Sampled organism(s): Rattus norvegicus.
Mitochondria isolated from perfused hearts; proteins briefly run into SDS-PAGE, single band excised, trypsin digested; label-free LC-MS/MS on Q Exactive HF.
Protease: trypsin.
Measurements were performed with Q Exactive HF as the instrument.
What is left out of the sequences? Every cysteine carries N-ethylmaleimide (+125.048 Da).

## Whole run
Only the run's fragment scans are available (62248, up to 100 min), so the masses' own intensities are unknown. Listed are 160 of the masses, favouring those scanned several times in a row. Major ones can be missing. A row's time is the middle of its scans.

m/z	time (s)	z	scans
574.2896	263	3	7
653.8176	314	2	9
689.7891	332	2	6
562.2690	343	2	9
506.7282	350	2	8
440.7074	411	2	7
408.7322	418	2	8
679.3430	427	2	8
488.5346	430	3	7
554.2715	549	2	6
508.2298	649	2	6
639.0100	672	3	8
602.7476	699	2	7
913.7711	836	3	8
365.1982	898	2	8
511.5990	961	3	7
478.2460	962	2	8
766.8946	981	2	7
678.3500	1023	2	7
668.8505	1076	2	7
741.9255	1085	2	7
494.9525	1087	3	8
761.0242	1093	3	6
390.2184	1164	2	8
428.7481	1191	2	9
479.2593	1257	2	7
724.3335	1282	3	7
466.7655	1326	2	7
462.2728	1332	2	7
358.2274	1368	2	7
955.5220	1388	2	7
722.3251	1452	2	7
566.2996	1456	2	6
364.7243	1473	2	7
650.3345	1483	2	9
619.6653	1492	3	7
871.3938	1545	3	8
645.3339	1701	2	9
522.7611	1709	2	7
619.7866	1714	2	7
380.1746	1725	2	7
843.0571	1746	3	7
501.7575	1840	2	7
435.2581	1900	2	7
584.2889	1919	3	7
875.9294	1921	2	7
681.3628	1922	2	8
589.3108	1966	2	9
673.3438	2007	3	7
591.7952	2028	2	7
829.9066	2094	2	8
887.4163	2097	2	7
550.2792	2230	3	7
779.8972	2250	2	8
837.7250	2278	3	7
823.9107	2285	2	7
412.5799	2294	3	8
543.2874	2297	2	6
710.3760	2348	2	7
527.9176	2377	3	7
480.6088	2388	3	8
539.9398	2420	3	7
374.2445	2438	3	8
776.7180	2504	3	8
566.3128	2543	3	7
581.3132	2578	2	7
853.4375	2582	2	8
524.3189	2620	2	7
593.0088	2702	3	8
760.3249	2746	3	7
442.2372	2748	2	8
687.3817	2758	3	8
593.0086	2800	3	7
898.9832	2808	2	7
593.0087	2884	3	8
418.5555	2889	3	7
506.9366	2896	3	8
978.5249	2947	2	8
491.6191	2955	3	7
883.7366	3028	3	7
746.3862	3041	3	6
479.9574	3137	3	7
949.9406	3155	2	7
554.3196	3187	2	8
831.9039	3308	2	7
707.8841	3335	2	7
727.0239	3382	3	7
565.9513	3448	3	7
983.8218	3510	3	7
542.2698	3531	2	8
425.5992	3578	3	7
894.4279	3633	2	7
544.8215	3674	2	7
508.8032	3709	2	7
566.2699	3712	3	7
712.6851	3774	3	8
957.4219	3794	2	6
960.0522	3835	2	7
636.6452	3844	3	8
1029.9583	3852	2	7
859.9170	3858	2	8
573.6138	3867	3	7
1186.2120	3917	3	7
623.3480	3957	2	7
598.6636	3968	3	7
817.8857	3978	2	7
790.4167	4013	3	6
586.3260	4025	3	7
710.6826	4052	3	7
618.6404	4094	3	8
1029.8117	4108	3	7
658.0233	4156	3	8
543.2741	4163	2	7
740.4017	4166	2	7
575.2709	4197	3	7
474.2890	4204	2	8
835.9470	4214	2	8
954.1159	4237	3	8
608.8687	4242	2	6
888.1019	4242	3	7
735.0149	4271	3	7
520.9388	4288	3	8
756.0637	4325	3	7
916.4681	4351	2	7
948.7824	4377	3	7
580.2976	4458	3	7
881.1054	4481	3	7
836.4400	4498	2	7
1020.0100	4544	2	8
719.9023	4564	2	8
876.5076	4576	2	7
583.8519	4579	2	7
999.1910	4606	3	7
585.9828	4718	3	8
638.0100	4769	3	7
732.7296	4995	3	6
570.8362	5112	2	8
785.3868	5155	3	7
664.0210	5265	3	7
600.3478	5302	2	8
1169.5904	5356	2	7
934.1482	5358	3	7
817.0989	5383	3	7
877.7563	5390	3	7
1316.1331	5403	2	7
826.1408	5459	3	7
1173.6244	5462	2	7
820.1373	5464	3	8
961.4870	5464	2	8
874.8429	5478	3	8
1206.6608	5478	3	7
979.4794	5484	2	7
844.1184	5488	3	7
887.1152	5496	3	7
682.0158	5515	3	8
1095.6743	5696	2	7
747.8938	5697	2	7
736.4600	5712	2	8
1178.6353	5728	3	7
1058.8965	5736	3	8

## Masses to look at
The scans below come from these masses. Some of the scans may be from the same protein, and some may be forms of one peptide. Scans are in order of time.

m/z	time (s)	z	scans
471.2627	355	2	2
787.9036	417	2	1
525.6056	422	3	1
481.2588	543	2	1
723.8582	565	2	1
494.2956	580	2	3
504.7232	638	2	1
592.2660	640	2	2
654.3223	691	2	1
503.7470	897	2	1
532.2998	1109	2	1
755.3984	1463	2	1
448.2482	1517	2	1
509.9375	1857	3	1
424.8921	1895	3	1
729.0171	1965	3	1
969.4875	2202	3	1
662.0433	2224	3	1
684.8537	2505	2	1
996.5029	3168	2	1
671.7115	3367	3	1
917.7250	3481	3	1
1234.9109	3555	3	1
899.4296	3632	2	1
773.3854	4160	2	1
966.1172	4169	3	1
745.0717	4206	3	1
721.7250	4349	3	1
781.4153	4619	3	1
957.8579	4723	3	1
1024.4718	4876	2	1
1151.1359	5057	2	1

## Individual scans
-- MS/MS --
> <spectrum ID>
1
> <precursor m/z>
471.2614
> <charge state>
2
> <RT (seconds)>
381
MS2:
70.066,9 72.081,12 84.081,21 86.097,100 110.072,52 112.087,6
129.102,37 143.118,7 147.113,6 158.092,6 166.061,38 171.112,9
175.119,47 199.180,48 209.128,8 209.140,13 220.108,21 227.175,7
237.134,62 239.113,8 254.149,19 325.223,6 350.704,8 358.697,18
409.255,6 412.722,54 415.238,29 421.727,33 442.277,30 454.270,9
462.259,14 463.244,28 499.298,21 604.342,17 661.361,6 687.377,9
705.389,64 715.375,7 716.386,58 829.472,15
Best match: VHTNTTIR (confidence 0.99)
Marked peaks: 72.08 immonium V; 86.10 immonium L/I; 110.07 immonium H; 112.09 immonium R-NH3; 158.09 y(1)-NH3; 175.12 y(1); 209.14 a(2); 237.13 b(2); 239.11 internal-HT; 412.72 y(7)-H2O^2; 421.73 y(7)^2; 462.26 p-H2O^2; 604.34 y(5); 687.38 y(6)-H2O; 705.39 y(6)

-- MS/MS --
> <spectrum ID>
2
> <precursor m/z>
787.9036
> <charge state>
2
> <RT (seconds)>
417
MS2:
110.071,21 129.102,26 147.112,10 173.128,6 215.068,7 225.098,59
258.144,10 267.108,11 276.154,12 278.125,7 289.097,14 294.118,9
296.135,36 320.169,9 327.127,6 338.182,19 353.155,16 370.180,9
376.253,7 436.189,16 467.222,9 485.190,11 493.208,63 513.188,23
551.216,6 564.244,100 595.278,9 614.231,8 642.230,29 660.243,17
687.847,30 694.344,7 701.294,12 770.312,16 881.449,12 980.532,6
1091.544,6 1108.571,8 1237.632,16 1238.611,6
Best match: SIHEQVSSTTETKK (confidence 0.99)
Marked peaks: 110.07 immonium H; 129.10 y(1)-H2O; 147.11 y(1); 173.13 a(2); 320.17 b(3)-H2O; 338.18 b(3); 376.25 y(3); 467.22 b(4); 595.28 b(5); 687.85 y(12)^2; 694.34 b(6); 881.45 y(8); 980.53 y(9); 1091.54 y(10)-NH3; 1108.57 y(10); 1237.63 y(11)

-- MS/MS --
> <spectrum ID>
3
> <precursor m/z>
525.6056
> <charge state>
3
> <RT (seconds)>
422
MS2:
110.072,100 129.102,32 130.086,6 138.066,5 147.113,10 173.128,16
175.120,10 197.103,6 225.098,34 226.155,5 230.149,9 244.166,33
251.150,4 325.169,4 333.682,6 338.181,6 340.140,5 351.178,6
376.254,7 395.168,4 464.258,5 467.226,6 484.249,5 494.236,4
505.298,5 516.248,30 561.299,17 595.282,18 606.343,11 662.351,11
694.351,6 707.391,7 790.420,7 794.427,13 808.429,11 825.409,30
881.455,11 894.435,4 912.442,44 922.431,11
The same neutral mass as scan 2, in a different charge state and at about the same time. The peaks in common include that scan's b(3), b(4), b(5), b(6), y(1), y(3) and y(8).
Best match: SIHEQVSSTTETKK (confidence 0.99)
Marked peaks: 110.07 immonium H; 129.10 y(1)-H2O; 130.09 y(1)-NH3; 147.11 y(1); 173.13 a(2); 338.18 b(3); 376.25 y(3); 395.17 internal-HEQ; 467.23 b(4); 494.24 internal-HEQV; 505.30 y(4); 595.28 b(5); 606.34 y(5); 694.35 b(6); 707.39 y(6); 794.43 y(7); 881.46 y(8)

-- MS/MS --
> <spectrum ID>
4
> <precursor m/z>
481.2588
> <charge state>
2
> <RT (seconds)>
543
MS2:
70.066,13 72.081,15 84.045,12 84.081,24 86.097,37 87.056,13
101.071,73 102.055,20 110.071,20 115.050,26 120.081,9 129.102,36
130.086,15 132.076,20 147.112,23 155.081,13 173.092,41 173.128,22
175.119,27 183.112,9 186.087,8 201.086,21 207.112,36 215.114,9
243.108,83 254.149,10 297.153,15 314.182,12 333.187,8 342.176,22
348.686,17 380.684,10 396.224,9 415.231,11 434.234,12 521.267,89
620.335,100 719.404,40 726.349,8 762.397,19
Best match: GGQVVSTSAR (confidence 0.99)
Marked peaks: 72.08 immonium V; 84.05 immonium Q-NH3; 87.06 a(2); 101.07 immonium Q; 115.05 b(2); 175.12 y(1); 186.09 internal-GQ; 215.11 a(3); 243.11 b(3); 314.18 a(4); 333.19 y(3); 342.18 b(4); 415.23 y(8)-H2O^2; 434.23 y(4); 521.27 y(5); 620.34 y(6); 719.40 y(7)

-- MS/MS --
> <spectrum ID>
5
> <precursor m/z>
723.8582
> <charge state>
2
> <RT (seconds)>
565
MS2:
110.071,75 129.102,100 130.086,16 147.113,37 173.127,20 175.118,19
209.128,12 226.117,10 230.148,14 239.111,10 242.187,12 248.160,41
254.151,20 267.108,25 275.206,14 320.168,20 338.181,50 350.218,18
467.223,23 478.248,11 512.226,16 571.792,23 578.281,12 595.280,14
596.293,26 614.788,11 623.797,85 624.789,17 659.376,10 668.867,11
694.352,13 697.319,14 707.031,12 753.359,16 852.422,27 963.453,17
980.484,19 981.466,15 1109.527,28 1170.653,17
Compared with scan 2, this peptide measures about 128.09 Da lighter. Recurring here: that scan's b(3), b(4), b(5), b(6) and y(1). Moved by the same mass: scan 2's y(3) to 248.16 (y(2) here), y(8) to 753.36 (y(7) here), y(9) to 852.42 (y(8) here), y(10) to 980.48 (y(9) here), y(11) to 1109.53 (y(10) here).
Best match: SIHEQVSSTTETK (confidence 0.99)
Marked peaks: 110.07 immonium H; 129.10 y(1)-H2O; 130.09 y(1)-NH3; 147.11 y(1); 173.13 a(2); 230.15 y(2)-H2O; 239.11 internal-HE-CO; 248.16 y(2); 267.11 internal-HE; 320.17 b(3)-H2O; 338.18 b(3); 467.22 b(4); 478.25 y(4); 595.28 b(5); 614.79 y(11)-H2O^2; 623.80 y(11)^2; 694.35 b(6); 753.36 y(7); 852.42 y(8); 963.45 y(9)-NH3; 980.48 y(9); 1109.53 y(10)

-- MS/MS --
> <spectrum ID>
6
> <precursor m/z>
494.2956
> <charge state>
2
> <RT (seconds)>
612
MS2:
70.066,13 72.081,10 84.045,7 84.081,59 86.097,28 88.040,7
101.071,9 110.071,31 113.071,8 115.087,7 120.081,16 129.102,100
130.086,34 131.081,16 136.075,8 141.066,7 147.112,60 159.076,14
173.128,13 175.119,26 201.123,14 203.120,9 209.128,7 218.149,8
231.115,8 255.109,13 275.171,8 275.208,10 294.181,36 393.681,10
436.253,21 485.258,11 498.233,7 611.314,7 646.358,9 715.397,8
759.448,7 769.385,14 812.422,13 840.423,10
Best match: GTDQVLVKK (confidence 0.90)
Marked peaks: 72.08 immonium V; 84.05 immonium Q-NH3; 84.08 immonium K-NH3; 86.10 immonium L/I; 88.04 immonium D; 101.07 immonium Q; 129.10 y(1)-H2O; 130.09 y(1)-NH3; 131.08 a(2); 141.07 b(2)-H2O; 147.11 y(1); 159.08 b(2); 275.21 y(2)

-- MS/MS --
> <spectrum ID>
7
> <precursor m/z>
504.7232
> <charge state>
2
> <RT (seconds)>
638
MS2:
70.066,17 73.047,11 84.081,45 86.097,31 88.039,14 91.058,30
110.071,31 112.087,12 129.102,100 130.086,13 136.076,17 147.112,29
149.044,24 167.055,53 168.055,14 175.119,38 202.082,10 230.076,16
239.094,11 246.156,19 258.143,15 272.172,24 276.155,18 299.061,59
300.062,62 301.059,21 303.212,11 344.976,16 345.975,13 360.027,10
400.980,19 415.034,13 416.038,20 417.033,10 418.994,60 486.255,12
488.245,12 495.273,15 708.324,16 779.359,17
Best match: NDAGYSEPR (confidence 0.99)
Marked peaks: 70.07 immonium P; 88.04 immonium D; 112.09 immonium R-NH3; 136.08 immonium Y; 175.12 y(1); 202.08 a(2); 230.08 b(2); 272.17 y(2); 488.25 y(4); 708.32 y(6); 779.36 y(7)

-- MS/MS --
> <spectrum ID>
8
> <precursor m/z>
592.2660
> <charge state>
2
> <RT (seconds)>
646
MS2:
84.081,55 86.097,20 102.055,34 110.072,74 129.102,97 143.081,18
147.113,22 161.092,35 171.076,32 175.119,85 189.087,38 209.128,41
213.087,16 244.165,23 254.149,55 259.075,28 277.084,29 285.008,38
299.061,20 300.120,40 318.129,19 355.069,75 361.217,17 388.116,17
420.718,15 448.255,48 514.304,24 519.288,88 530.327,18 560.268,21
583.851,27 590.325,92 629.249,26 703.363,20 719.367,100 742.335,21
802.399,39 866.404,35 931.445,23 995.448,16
Best match: TSEM[Oxidation]EAASSVR (confidence 0.99)
Marked peaks: 102.06 immonium E; 143.08 internal-AA; 161.09 a(2); 171.08 b(2)-H2O; 175.12 y(1); 189.09 b(2); 259.08 internal-EM[Oxidation]-H2O; 277.08 internal-EM[Oxidation]; 300.12 b(3)-H2O; 318.13 b(3); 361.22 y(3); 448.26 y(4); 519.29 y(5); 560.27 p-CH4SO^2; 590.33 y(6); 719.37 y(7); 802.40 y(8)-CH4SO; 866.40 y(8); 931.45 y(9)-CH4SO; 995.45 y(9)

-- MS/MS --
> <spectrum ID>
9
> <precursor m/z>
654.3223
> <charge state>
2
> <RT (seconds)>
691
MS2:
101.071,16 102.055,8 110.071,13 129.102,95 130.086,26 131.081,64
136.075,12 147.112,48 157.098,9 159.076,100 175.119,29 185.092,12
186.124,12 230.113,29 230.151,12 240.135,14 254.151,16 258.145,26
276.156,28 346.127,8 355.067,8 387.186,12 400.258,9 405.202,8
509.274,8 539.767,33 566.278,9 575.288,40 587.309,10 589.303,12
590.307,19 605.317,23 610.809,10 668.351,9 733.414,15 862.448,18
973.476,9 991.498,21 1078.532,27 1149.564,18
Best match: SAASEEKSLEEK (confidence 0.99)
Marked peaks: 102.06 immonium E; 129.10 y(1)-H2O; 130.09 y(1)-NH3; 131.08 a(2); 147.11 y(1); 159.08 b(2); 230.11 b(3); 258.15 y(2)-H2O; 276.16 y(2); 346.13 internal-SEE; 387.19 y(3)-H2O; 405.20 y(3); 539.77 y(9)^2; 566.28 y(10)-H2O^2; 575.29 y(10)^2; 587.31 y(5)-H2O; 605.32 y(5); 610.81 y(11)^2; 733.41 y(6); 862.45 y(7); 973.48 y(8)-H2O; 991.50 y(8); 1078.53 y(9); 1149.56 y(10)

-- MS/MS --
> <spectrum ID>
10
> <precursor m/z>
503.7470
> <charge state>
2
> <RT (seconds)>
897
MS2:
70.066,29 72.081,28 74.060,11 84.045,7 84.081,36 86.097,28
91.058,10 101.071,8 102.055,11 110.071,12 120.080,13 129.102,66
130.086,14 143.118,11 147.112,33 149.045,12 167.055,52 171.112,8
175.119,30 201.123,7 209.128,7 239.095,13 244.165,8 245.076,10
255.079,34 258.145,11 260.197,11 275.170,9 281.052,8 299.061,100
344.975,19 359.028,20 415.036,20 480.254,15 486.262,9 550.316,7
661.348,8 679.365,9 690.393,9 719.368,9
Best match: CVETSSKK (confidence 0.80); alternatively something else (confidence 0.20)
Marked peaks: 72.08 immonium V; 74.06 immonium T; 84.05 immonium E-H2O; 84.08 immonium K-NH3; 102.06 immonium E; 129.10 y(1)-H2O; 130.09 y(1)-NH3; 147.11 y(1); 550.32 y(5); 661.35 y(6)-H2O; 679.37 y(6)

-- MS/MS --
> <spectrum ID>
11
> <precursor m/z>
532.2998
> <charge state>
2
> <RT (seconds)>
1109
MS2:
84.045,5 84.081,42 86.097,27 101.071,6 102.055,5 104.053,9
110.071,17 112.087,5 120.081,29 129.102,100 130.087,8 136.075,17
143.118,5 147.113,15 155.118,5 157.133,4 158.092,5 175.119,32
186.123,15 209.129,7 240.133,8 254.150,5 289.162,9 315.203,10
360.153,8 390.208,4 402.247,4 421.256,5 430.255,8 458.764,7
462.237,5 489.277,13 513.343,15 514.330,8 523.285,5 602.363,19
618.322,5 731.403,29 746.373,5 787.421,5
Best match: FGKELVQSR (confidence 0.99)
Marked peaks: 84.05 immonium E-H2O; 84.08 immonium K-NH3; 86.10 immonium L/I; 101.07 immonium Q; 102.06 immonium E; 112.09 immonium R-NH3; 120.08 immonium F; 158.09 y(1)-NH3; 175.12 y(1); 390.21 y(3); 430.26 y(7)^2; 458.76 y(8)^2; 462.24 b(4); 489.28 y(4); 602.36 y(5); 731.40 y(6)

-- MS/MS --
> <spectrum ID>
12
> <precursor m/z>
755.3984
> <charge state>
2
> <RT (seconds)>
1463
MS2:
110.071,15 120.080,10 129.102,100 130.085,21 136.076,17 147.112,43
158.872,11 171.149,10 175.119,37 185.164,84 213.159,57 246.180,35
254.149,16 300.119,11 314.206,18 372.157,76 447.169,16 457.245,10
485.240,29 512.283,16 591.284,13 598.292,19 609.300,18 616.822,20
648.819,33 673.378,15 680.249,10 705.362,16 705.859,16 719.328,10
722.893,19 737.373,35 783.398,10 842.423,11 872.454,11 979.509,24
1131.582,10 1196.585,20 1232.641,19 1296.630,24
Best match: VLTSEEIKM[Oxidation]SEVK as its M+1 isotope (confidence 0.99)
Marked peaks: 129.10 y(1)-H2O; 130.09 y(1)-NH3; 147.11 y(1); 185.16 a(2); 213.16 b(2); 246.18 y(2); 314.21 b(3); 447.17 internal-TSEE; 591.28 y(5)-H2O; 598.29 y(10)^2; 616.82 y(11)-CH4SO^2; 648.82 y(11)^2; 705.36 y(12)^2; 705.86 y(12)^2 iso1; 722.89 p-CH4SO^2; 979.51 y(8); 1131.58 y(10)-CH4SO; 1296.63 y(11)

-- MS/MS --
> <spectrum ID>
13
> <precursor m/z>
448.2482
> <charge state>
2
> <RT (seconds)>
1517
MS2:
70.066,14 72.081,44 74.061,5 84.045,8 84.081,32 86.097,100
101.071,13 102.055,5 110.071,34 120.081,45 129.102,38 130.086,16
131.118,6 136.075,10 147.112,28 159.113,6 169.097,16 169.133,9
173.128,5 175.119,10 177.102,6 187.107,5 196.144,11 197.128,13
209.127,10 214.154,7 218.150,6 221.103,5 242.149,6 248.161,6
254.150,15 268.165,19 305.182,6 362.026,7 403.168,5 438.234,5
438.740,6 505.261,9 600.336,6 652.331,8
Best match: VSLQYTGK (confidence 0.90)
Marked peaks: 72.08 immonium V; 74.06 immonium T; 84.05 immonium Q-NH3; 84.08 immonium K-NH3; 86.10 immonium L/I; 101.07 immonium Q; 129.10 y(1)-H2O; 130.09 y(1)-NH3; 136.08 immonium Y; 147.11 y(1); 159.11 a(2); 169.10 b(2)-H2O; 187.11 b(2); 305.18 y(3)

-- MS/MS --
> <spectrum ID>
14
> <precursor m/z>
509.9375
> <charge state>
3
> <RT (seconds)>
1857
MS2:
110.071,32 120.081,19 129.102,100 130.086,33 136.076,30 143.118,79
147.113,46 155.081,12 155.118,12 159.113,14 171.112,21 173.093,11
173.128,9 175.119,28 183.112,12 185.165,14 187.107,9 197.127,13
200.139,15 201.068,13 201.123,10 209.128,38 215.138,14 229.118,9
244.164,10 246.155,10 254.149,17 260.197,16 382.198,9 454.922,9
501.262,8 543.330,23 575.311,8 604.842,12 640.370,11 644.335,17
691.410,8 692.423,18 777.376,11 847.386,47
Best match: M[Oxidation]TASEALKHPWLK (confidence 0.90)
Marked peaks: 110.07 immonium H; 129.10 y(1)-H2O; 130.09 y(1)-NH3; 147.11 y(1); 260.20 y(2); 543.33 y(4); 604.84 y(10)^2; 640.37 y(11)^2

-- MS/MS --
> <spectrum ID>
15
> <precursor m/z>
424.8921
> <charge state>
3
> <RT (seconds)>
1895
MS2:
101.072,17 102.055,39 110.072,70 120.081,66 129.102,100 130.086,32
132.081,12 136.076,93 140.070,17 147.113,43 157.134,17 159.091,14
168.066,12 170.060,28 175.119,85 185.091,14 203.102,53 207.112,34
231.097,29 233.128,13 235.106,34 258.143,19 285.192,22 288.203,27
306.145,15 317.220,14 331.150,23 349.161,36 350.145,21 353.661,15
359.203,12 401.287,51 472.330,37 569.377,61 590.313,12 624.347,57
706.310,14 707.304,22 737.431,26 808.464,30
Best match: TEAYAISSFKR (confidence 0.99)
Marked peaks: 102.06 immonium E; 120.08 immonium F; 136.08 immonium Y; 175.12 y(1); 203.10 a(2); 231.10 b(2); 306.15 internal-AYA; 624.35 y(5); 737.43 y(6); 808.46 y(7)

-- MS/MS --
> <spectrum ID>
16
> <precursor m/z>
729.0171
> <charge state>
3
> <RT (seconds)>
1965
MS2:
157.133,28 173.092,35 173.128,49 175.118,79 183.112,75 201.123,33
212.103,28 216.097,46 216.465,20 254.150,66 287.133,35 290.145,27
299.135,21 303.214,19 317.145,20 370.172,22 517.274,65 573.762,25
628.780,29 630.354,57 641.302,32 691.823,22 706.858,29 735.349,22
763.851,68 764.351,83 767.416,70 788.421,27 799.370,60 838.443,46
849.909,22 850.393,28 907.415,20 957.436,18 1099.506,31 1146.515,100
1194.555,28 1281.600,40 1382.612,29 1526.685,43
Best match: VTATNTAGSTSCQAHLQVDR (confidence 0.99)
Marked peaks: 173.09 internal-TA; 173.13 a(2); 175.12 y(1); 183.11 b(2)-H2O; 201.12 b(2); 216.10 internal-TN; 254.15 b(3)-H2O; 287.13 internal-ATN; 290.15 y(2); 299.14 internal-TNT-H2O; 317.15 internal-TNT; 517.27 y(4); 630.35 y(5); 641.30 y(10)^2; 691.82 y(11)^2; 735.35 y(12)^2; 763.85 y(13)^2; 764.35 y(13)^2 iso1; 767.42 y(6); 799.37 y(14)^2; 838.44 y(7); 849.91 y(15)^2; 957.44 y(17)^2; 1194.56 y(9); 1281.60 y(10); 1526.69 y(13)

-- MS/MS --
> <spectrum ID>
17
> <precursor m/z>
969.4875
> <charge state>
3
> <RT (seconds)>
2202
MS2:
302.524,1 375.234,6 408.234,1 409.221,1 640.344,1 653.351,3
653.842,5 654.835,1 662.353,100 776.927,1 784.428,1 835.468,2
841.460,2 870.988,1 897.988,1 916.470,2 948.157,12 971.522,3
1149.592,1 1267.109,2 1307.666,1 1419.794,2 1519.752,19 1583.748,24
Best match: ASEASRPIM[Oxidation]AQNPVDPPGRPEVTDVTR (confidence 0.40); alternatively something else (confidence 0.60)
Marked peaks: 375.23 y(3); 408.23 internal-PPGR; 653.35 y(12)-H2O^2; 653.84 y(12)-NH3^2; 662.35 y(12)^2; 916.47 y(8); 948.16 p-CH4SO^3; 1519.75 b(15)-CH4SO; 1583.75 b(15)

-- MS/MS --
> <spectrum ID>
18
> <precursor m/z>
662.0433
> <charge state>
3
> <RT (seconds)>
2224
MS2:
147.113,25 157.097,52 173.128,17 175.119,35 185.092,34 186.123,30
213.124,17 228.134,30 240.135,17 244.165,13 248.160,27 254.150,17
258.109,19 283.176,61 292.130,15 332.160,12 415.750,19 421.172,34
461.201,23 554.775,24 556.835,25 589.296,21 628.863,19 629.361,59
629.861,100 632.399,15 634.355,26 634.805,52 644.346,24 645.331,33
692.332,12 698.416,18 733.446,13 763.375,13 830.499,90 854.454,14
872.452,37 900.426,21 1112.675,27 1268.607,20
Best match: SPFEKPSVPGKPTITAVTK (confidence 0.99)
Marked peaks: 147.11 y(1); 157.10 a(2); 185.09 b(2); 248.16 y(2); 254.15 internal-VPG; 283.18 internal-PGK; 332.16 b(3); 415.75 y(8)^2; 461.20 b(4); 556.84 y(11)^2; 589.30 b(5); 632.40 y(6); 698.42 y(14)^2; 733.45 y(7); 830.50 y(8); 854.45 b(8)-H2O; 872.45 b(8); 1112.68 y(11)

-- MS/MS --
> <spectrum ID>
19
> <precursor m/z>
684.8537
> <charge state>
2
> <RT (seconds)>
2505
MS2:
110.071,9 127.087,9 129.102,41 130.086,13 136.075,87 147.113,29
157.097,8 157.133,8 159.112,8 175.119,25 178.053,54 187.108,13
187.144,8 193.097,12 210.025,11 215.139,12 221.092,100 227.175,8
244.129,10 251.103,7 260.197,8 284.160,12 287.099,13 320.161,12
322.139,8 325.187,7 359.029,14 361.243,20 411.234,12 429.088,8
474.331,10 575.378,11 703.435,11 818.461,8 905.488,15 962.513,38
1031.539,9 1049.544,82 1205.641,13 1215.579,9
Best match: YGVSGSDQTLTIK (confidence 0.99)
Marked peaks: 129.10 y(1)-H2O; 130.09 y(1)-NH3; 136.08 immonium Y; 147.11 y(1); 157.10 internal-GV; 159.11 internal-VS-CO; 187.11 internal-VS; 187.14 internal-TL-CO; 193.10 a(2); 215.14 internal-TL; 221.09 b(2); 244.13 internal-GVS; 260.20 y(2); 320.16 b(3); 361.24 y(3); 474.33 y(4); 575.38 y(5); 703.44 y(6); 818.46 y(7); 905.49 y(8); 962.51 y(9); 1031.54 y(10)-H2O; 1049.54 y(10); 1205.64 y(12)

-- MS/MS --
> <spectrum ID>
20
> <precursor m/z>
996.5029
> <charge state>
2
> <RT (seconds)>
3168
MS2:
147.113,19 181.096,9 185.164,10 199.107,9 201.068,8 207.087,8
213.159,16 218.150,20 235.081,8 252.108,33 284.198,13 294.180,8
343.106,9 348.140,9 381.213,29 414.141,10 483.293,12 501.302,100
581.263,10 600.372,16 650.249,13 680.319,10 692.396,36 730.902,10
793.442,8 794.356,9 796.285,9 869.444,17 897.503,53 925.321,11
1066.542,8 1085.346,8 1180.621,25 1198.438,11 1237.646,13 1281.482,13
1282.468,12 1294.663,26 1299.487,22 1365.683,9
Best match: VLACNAGGPGEPAEVPGTVK as its M+1 isotope (confidence 0.98)
Marked peaks: 147.11 y(1); 185.16 a(2); 213.16 b(2); 284.20 b(3); 343.11 internal-CN; 414.14 internal-ACN; 483.29 y(5)-H2O; 501.30 y(5); 600.37 y(6); 794.36 b(8)-NH3; 897.50 y(9); 1066.54 y(11)-NH3; 1180.62 y(12); 1237.65 y(13); 1294.66 y(14)

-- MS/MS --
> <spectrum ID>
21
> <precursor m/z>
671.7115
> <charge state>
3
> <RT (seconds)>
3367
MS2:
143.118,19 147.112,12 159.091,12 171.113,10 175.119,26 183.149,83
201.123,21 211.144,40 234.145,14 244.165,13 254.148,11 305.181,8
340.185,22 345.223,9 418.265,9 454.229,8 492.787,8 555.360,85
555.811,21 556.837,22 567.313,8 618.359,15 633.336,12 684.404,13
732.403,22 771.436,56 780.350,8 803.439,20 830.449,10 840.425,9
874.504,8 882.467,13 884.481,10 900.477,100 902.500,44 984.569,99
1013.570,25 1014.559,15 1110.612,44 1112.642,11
Best match: AVNKYGLGVPIESEPIVAR as its M+1 isotope (confidence 0.99)
Marked peaks: 143.12 a(2); 171.11 b(2); 175.12 y(1); 183.15 internal-PI-CO; 211.14 internal-PI; 254.15 internal-GVP; 340.19 internal-PIE; 345.22 y(3); 555.36 y(5); 555.81 y(10)^2; 633.34 b(6); 684.40 y(6); 771.44 y(7); 803.44 b(8); 882.47 y(8)-H2O; 900.48 y(8); 902.50 b(9); 1013.57 y(9); 1110.61 y(10); 1112.64 b(11)

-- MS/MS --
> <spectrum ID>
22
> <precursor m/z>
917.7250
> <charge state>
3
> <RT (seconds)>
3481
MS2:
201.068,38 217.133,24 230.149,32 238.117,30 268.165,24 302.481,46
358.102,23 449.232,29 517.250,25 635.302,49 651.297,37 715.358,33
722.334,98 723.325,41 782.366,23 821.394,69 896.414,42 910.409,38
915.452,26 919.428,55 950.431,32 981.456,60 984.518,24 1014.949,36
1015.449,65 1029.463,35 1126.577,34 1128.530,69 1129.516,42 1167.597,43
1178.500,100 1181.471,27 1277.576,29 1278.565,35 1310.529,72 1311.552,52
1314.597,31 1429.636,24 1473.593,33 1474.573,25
Best match: IHNLSESDCGEYVCEVSGEGGTSK as its M+1 isotope (confidence 0.90)
Marked peaks: 449.23 y(5); 635.30 y(7); 722.33 y(8); 821.39 y(9); 896.41 b(8); 950.43 y(10); 1178.50 y(11); 1181.47 b(10); 1277.58 y(12); 1310.53 b(11); 1473.59 b(12)

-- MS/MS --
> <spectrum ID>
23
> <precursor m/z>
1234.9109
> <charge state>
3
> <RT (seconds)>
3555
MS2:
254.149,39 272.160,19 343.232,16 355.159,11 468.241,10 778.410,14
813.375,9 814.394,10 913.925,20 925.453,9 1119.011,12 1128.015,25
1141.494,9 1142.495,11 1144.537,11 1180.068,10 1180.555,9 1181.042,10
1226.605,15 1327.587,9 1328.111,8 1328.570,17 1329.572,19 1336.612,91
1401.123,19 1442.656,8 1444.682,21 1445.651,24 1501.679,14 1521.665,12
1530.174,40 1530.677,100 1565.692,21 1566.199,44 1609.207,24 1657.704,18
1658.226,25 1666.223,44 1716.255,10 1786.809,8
Best match: VTAVNSAGNSEPSEASNFISCREPSYTPGPPSAPR as its M+1 isotope (confidence 0.85); alternatively something else (confidence 0.15)
Marked peaks: 254.15 b(3)-H2O; 272.16 b(3); 468.24 b(5)-NH3; 778.41 y(8); 814.39 b(9); 913.93 y(16)^2; 1144.54 y(20)^2; 1180.07 y(21)^2; 1226.61 y(12); 1327.59 y(24)-H2O^2; 1328.11 y(24)-NH3^2; 1336.61 y(24)^2; 1401.12 y(25)^2; 1444.68 y(26)^2; 1501.68 b(16); 1521.67 y(28)-NH3^2; 1530.17 y(28)^2; 1530.68 b(29)-H2O^2; 1565.69 y(29)^2; 1566.20 y(29)^2 iso1; 1609.21 y(30)^2; 1657.70 y(31)-NH3^2; 1666.22 y(31)^2

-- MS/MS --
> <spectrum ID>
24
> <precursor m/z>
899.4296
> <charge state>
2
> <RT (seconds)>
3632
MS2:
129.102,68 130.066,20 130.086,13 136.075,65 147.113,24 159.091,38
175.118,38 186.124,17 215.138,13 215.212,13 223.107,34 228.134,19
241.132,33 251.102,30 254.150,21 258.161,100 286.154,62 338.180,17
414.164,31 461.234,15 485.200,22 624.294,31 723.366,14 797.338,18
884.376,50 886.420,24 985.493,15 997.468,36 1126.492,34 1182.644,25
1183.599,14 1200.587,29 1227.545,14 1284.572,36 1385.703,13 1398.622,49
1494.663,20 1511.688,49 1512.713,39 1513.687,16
Best match: WVLNGTELSNSEEYR as its M+1 isotope (confidence 0.99)
Marked peaks: 136.08 immonium Y; 159.09 immonium W; 175.12 y(1); 228.13 internal-LN; 258.16 a(2); 286.15 b(2); 338.18 y(2); 797.34 y(6); 884.38 y(7); 997.47 y(8); 1126.49 y(9); 1227.55 y(10); 1284.57 y(11); 1398.62 y(12); 1494.66 y(13)-NH3; 1511.69 y(13)

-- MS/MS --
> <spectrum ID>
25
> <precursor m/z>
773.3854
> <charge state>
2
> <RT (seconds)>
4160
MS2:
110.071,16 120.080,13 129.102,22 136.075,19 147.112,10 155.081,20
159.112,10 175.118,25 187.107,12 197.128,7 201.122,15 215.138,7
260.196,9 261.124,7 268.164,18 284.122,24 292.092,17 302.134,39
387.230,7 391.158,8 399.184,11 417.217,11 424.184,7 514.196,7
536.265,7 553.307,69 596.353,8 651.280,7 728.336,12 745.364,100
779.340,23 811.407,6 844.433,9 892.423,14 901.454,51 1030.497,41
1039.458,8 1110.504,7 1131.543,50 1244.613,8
Best match: VSDLTEGVPYYFR (confidence 0.99)
Marked peaks: 120.08 immonium F; 136.08 immonium Y; 159.11 a(2); 175.12 y(1); 187.11 b(2); 197.13 internal-VP; 215.14 internal-LT; 261.12 internal-PY; 284.12 b(3)-H2O; 302.13 b(3); 424.18 internal-PYY; 728.34 y(5)-NH3; 745.36 y(5); 844.43 y(6); 901.45 y(7); 1030.50 y(8); 1131.54 y(9)

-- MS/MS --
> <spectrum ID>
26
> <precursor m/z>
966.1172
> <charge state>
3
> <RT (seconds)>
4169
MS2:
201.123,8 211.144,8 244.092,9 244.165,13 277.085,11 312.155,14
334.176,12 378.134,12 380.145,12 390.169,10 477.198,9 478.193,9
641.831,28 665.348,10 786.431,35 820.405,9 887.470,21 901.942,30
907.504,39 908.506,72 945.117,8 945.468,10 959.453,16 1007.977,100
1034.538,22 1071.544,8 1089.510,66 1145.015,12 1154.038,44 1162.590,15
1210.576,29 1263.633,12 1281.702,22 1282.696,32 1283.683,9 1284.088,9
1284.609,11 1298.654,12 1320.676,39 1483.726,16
Best match: VTEM[Oxidation]LEYPDYELDERYQEGVFVR (confidence 0.90)
Marked peaks: 201.12 b(2); 277.09 internal-EM[Oxidation]; 312.16 b(3)-H2O; 378.13 internal-TEM[Oxidation]; 390.17 internal-EM[Oxidation]L; 477.20 b(4); 478.19 internal-YQEG; 641.83 y(10)^2; 820.41 y(13)^2; 901.94 y(14)^2; 959.45 y(15)^2; 1007.98 y(16)^2; 1089.51 y(17)^2; 1145.02 y(18)-H2O^2; 1154.04 y(18)^2; 1210.58 y(19)^2; 1284.09 y(20)^2

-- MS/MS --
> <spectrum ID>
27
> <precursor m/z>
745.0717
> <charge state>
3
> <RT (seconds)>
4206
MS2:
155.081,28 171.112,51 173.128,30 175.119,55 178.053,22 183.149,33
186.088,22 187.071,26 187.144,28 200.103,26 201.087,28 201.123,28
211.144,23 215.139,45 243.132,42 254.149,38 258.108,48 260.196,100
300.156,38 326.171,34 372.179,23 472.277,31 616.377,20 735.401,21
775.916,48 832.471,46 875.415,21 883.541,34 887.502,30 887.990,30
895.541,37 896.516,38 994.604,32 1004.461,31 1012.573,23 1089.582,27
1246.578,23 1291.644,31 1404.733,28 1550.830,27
Best match: LGEAAQLSCQIVGRPLPDIK (confidence 0.90)
Marked peaks: 171.11 b(2); 258.11 internal-GEA; 260.20 y(2); 300.16 b(3); 326.17 internal-LPD; 472.28 y(4); 775.92 y(13)^2; 832.47 y(14)^2; 887.50 y(15)-H2O^2; 887.99 y(15)-NH3^2; 895.54 y(8); 994.60 y(9); 1550.83 y(13)

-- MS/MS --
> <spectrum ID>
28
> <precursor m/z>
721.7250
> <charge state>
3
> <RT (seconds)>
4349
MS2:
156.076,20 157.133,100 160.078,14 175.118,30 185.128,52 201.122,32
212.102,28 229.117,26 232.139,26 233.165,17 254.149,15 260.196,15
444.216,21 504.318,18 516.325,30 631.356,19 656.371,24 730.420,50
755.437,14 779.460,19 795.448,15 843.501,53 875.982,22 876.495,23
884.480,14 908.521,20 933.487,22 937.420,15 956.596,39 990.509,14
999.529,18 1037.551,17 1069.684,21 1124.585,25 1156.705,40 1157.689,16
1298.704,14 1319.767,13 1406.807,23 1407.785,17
Best match: AIIDNTESYSLLIVDKVNR (confidence 0.99)
Marked peaks: 157.13 a(2); 175.12 y(1); 185.13 b(2); 201.12 internal-SL; 229.12 internal-ID; 516.33 y(4); 631.36 y(5); 730.42 y(6); 843.50 y(7); 875.98 y(15)^2; 933.49 y(16)^2; 956.60 y(8); 1037.55 y(18)-H2O^2; 1069.68 y(9); 1156.71 y(10); 1319.77 y(11); 1406.81 y(12)

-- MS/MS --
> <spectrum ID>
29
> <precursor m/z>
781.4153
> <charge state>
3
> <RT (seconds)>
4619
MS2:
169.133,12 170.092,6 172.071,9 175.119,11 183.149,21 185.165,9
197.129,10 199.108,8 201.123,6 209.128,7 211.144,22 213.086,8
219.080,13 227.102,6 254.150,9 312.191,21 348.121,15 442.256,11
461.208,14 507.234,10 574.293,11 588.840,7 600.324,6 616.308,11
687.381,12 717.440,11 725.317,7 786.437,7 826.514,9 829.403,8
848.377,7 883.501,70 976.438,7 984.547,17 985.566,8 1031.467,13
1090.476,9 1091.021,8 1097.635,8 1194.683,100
Best match: M[Oxidation]AEILSGTETVPLTPVAQEALR (confidence 0.99)
Marked peaks: 169.13 internal-VP-CO; 175.12 y(1); 183.15 internal-PL-CO; 197.13 internal-VP; 199.11 internal-TP; 201.12 internal-LS; 211.14 internal-PL; 219.08 b(2); 312.19 internal-PLT; 348.12 b(3); 442.26 y(8)^2; 461.21 b(4); 574.29 b(5); 588.84 y(11)-H2O^2; 687.38 y(6); 786.44 y(7); 883.50 y(8); 984.55 y(9); 1031.47 b(10)-H2O; 1097.64 y(10); 1194.68 y(11)

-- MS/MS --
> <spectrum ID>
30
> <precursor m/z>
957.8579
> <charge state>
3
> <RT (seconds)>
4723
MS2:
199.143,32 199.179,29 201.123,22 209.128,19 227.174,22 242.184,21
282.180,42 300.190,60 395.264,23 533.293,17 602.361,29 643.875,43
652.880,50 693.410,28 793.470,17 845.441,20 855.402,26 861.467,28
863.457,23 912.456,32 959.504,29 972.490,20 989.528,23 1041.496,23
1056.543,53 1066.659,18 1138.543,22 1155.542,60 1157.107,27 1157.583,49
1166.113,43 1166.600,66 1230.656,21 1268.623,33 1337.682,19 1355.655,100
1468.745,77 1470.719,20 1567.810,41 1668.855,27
Best match: VVTLKPTVLDHTVISLNEGEQYLFR (confidence 0.99)
Marked peaks: 199.14 b(2); 201.12 internal-VT; 242.18 internal-LK; 282.18 b(3)-H2O; 300.19 b(3); 395.26 b(4)-H2O; 602.36 b(11)^2; 643.88 b(12)-H2O^2; 652.88 b(12)^2; 693.41 b(13)-H2O^2; 793.47 b(15)-H2O^2; 912.46 y(7); 1041.50 y(8); 1066.66 b(10); 1155.54 y(9); 1157.11 y(20)-H2O^2; 1157.58 y(20)-NH3^2; 1166.11 y(20)^2; 1268.62 y(10); 1355.66 y(11); 1468.75 y(12); 1567.81 y(13); 1668.86 y(14)

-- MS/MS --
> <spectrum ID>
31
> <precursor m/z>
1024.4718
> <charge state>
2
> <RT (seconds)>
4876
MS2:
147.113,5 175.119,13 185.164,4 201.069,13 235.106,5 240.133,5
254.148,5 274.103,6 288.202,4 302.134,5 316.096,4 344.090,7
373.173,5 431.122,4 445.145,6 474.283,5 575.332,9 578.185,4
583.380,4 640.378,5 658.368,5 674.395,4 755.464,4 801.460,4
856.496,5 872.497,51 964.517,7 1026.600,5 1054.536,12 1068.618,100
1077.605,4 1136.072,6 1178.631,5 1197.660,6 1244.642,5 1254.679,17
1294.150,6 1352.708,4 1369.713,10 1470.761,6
Best match: FSCDTDGEPVPTVTWLR (confidence 0.99)
Marked peaks: 175.12 y(1); 235.11 b(2); 274.10 internal-TDG; 288.20 y(2); 316.10 internal-SC; 344.09 internal-CD; 431.12 internal-SCD; 474.28 y(3); 575.33 y(4); 578.19 b(4); 674.40 y(5); 872.50 y(7); 1068.62 y(9); 1197.66 y(10); 1254.68 y(11); 1369.71 y(12); 1470.76 y(13)

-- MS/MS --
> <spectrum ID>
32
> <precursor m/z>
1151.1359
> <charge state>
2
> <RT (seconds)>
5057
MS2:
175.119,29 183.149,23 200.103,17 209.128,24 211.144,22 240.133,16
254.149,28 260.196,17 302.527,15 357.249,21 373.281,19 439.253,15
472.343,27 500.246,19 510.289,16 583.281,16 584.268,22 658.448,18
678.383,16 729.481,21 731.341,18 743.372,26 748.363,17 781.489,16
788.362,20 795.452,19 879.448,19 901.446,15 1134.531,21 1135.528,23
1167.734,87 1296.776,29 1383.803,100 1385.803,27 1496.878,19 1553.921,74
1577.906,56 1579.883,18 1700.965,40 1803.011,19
Best match: VSAQNTFGISEPLEVASVVIIK (confidence 0.99)
Marked peaks: 183.15 internal-PL-CO; 200.10 internal-AQ; 211.14 internal-PL; 240.13 b(3)-H2O; 260.20 y(2); 373.28 y(3); 439.25 internal-PLEV; 472.34 y(4); 500.25 b(5); 510.29 internal-PLEVA; 583.28 b(6)-H2O; 584.27 b(6)-NH3; 658.45 y(6); 729.48 y(7); 731.34 b(7)-NH3; 748.36 b(7); 788.36 b(8)-NH3; 901.45 b(9)-NH3; 1134.53 b(11); 1135.53 b(11) iso1; 1167.73 y(11); 1296.78 y(12); 1383.80 y(13); 1496.88 y(14); 1553.92 y(15); 1700.97 y(16)

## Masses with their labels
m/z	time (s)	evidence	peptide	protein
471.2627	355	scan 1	VHTNTTIR	Ttn
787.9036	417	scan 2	SIHEQVSSTTETKK	Ttn
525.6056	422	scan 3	SIHEQVSSTTETKK	Ttn
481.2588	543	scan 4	GGQVVSTSAR	Ttn
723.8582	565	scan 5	SIHEQVSSTTETK	Ttn
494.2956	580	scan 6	GTDQVLVKK	Ttn
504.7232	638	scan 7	NDAGYSEPR	Ttn
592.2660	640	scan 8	TSEM[Oxidation]EAASSVR	Ttn
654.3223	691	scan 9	SAASEEKSLEEK	Ttn
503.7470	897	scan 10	CVETSSKK (uncertain)	Ttn, if the peptide is right
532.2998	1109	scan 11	FGKELVQSR	Ttn
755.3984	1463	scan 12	VLTSEEIKM[Oxidation]SEVK as its M+1 isotope	Ttn
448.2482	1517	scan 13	VSLQYTGK	Ttn
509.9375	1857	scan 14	M[Oxidation]TASEALKHPWLK	Ttn
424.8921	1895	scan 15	TEAYAISSFKR	Ttn
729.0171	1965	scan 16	VTATNTAGSTSCQAHLQVDR	Ttn
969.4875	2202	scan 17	ASEASRPIM[Oxidation]AQNPVDPPGRPEVTDVTR (only a guess)	Ttn, if the peptide is right
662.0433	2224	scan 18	SPFEKPSVPGKPTITAVTK	Ttn
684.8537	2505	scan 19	YGVSGSDQTLTIK	Ttn
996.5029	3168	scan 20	VLACNAGGPGEPAEVPGTVK as its M+1 isotope	Ttn
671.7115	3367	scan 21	AVNKYGLGVPIESEPIVAR as its M+1 isotope	Ttn
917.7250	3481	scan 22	IHNLSESDCGEYVCEVSGEGGTSK as its M+1 isotope	Ttn
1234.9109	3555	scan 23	VTAVNSAGNSEPSEASNFISCREPSYTPGPPSAPR as its M+1 isotope	Ttn
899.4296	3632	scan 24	WVLNGTELSNSEEYR as its M+1 isotope	Ttn
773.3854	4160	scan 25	VSDLTEGVPYYFR	Ttn
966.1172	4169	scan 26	VTEM[Oxidation]LEYPDYELDERYQEGVFVR	Ttn
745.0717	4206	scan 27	LGEAAQLSCQIVGRPLPDIK	Ttn
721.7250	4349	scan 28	AIIDNTESYSLLIVDKVNR	Ttn
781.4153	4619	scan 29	M[Oxidation]AEILSGTETVPLTPVAQEALR	Ttn
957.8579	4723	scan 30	VVTLKPTVLDHTVISLNEGEQYLFR	Ttn
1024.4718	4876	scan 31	FSCDTDGEPVPTVTWLR	Ttn
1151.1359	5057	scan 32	VSAQNTFGISEPLEVASVVIIK	Ttn

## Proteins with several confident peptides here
- Scans 1, 2, 3, 4, 5, 6, 7, 8, 9, 11, 12, 13, 14, 15, 16, 18, 19, 20, 21, 22, 23, 24, 25, 26, 27, 28, 29, 30, 31 and 32: 29 peptides of Titin (Ttn, A0A8I5ZU83). These scans cover residues 21965-21977, 22078-22086, 22550-22557, 22672-22690, 22771-22805, 22847-22854, 22947-22965, 23140-23164, 23563-23605, 24002-24021, 24025-24033, 24254-24294, 24742-24750, 24950-24962, 25323-25342, 25370-25391, 25947-25968, 25994-26005, 26036-26062, 26234-26257, 26269-26282, 26484-26496 and 26578-26605 of its 26931 residues. Scans 10 and 17 may belong here too.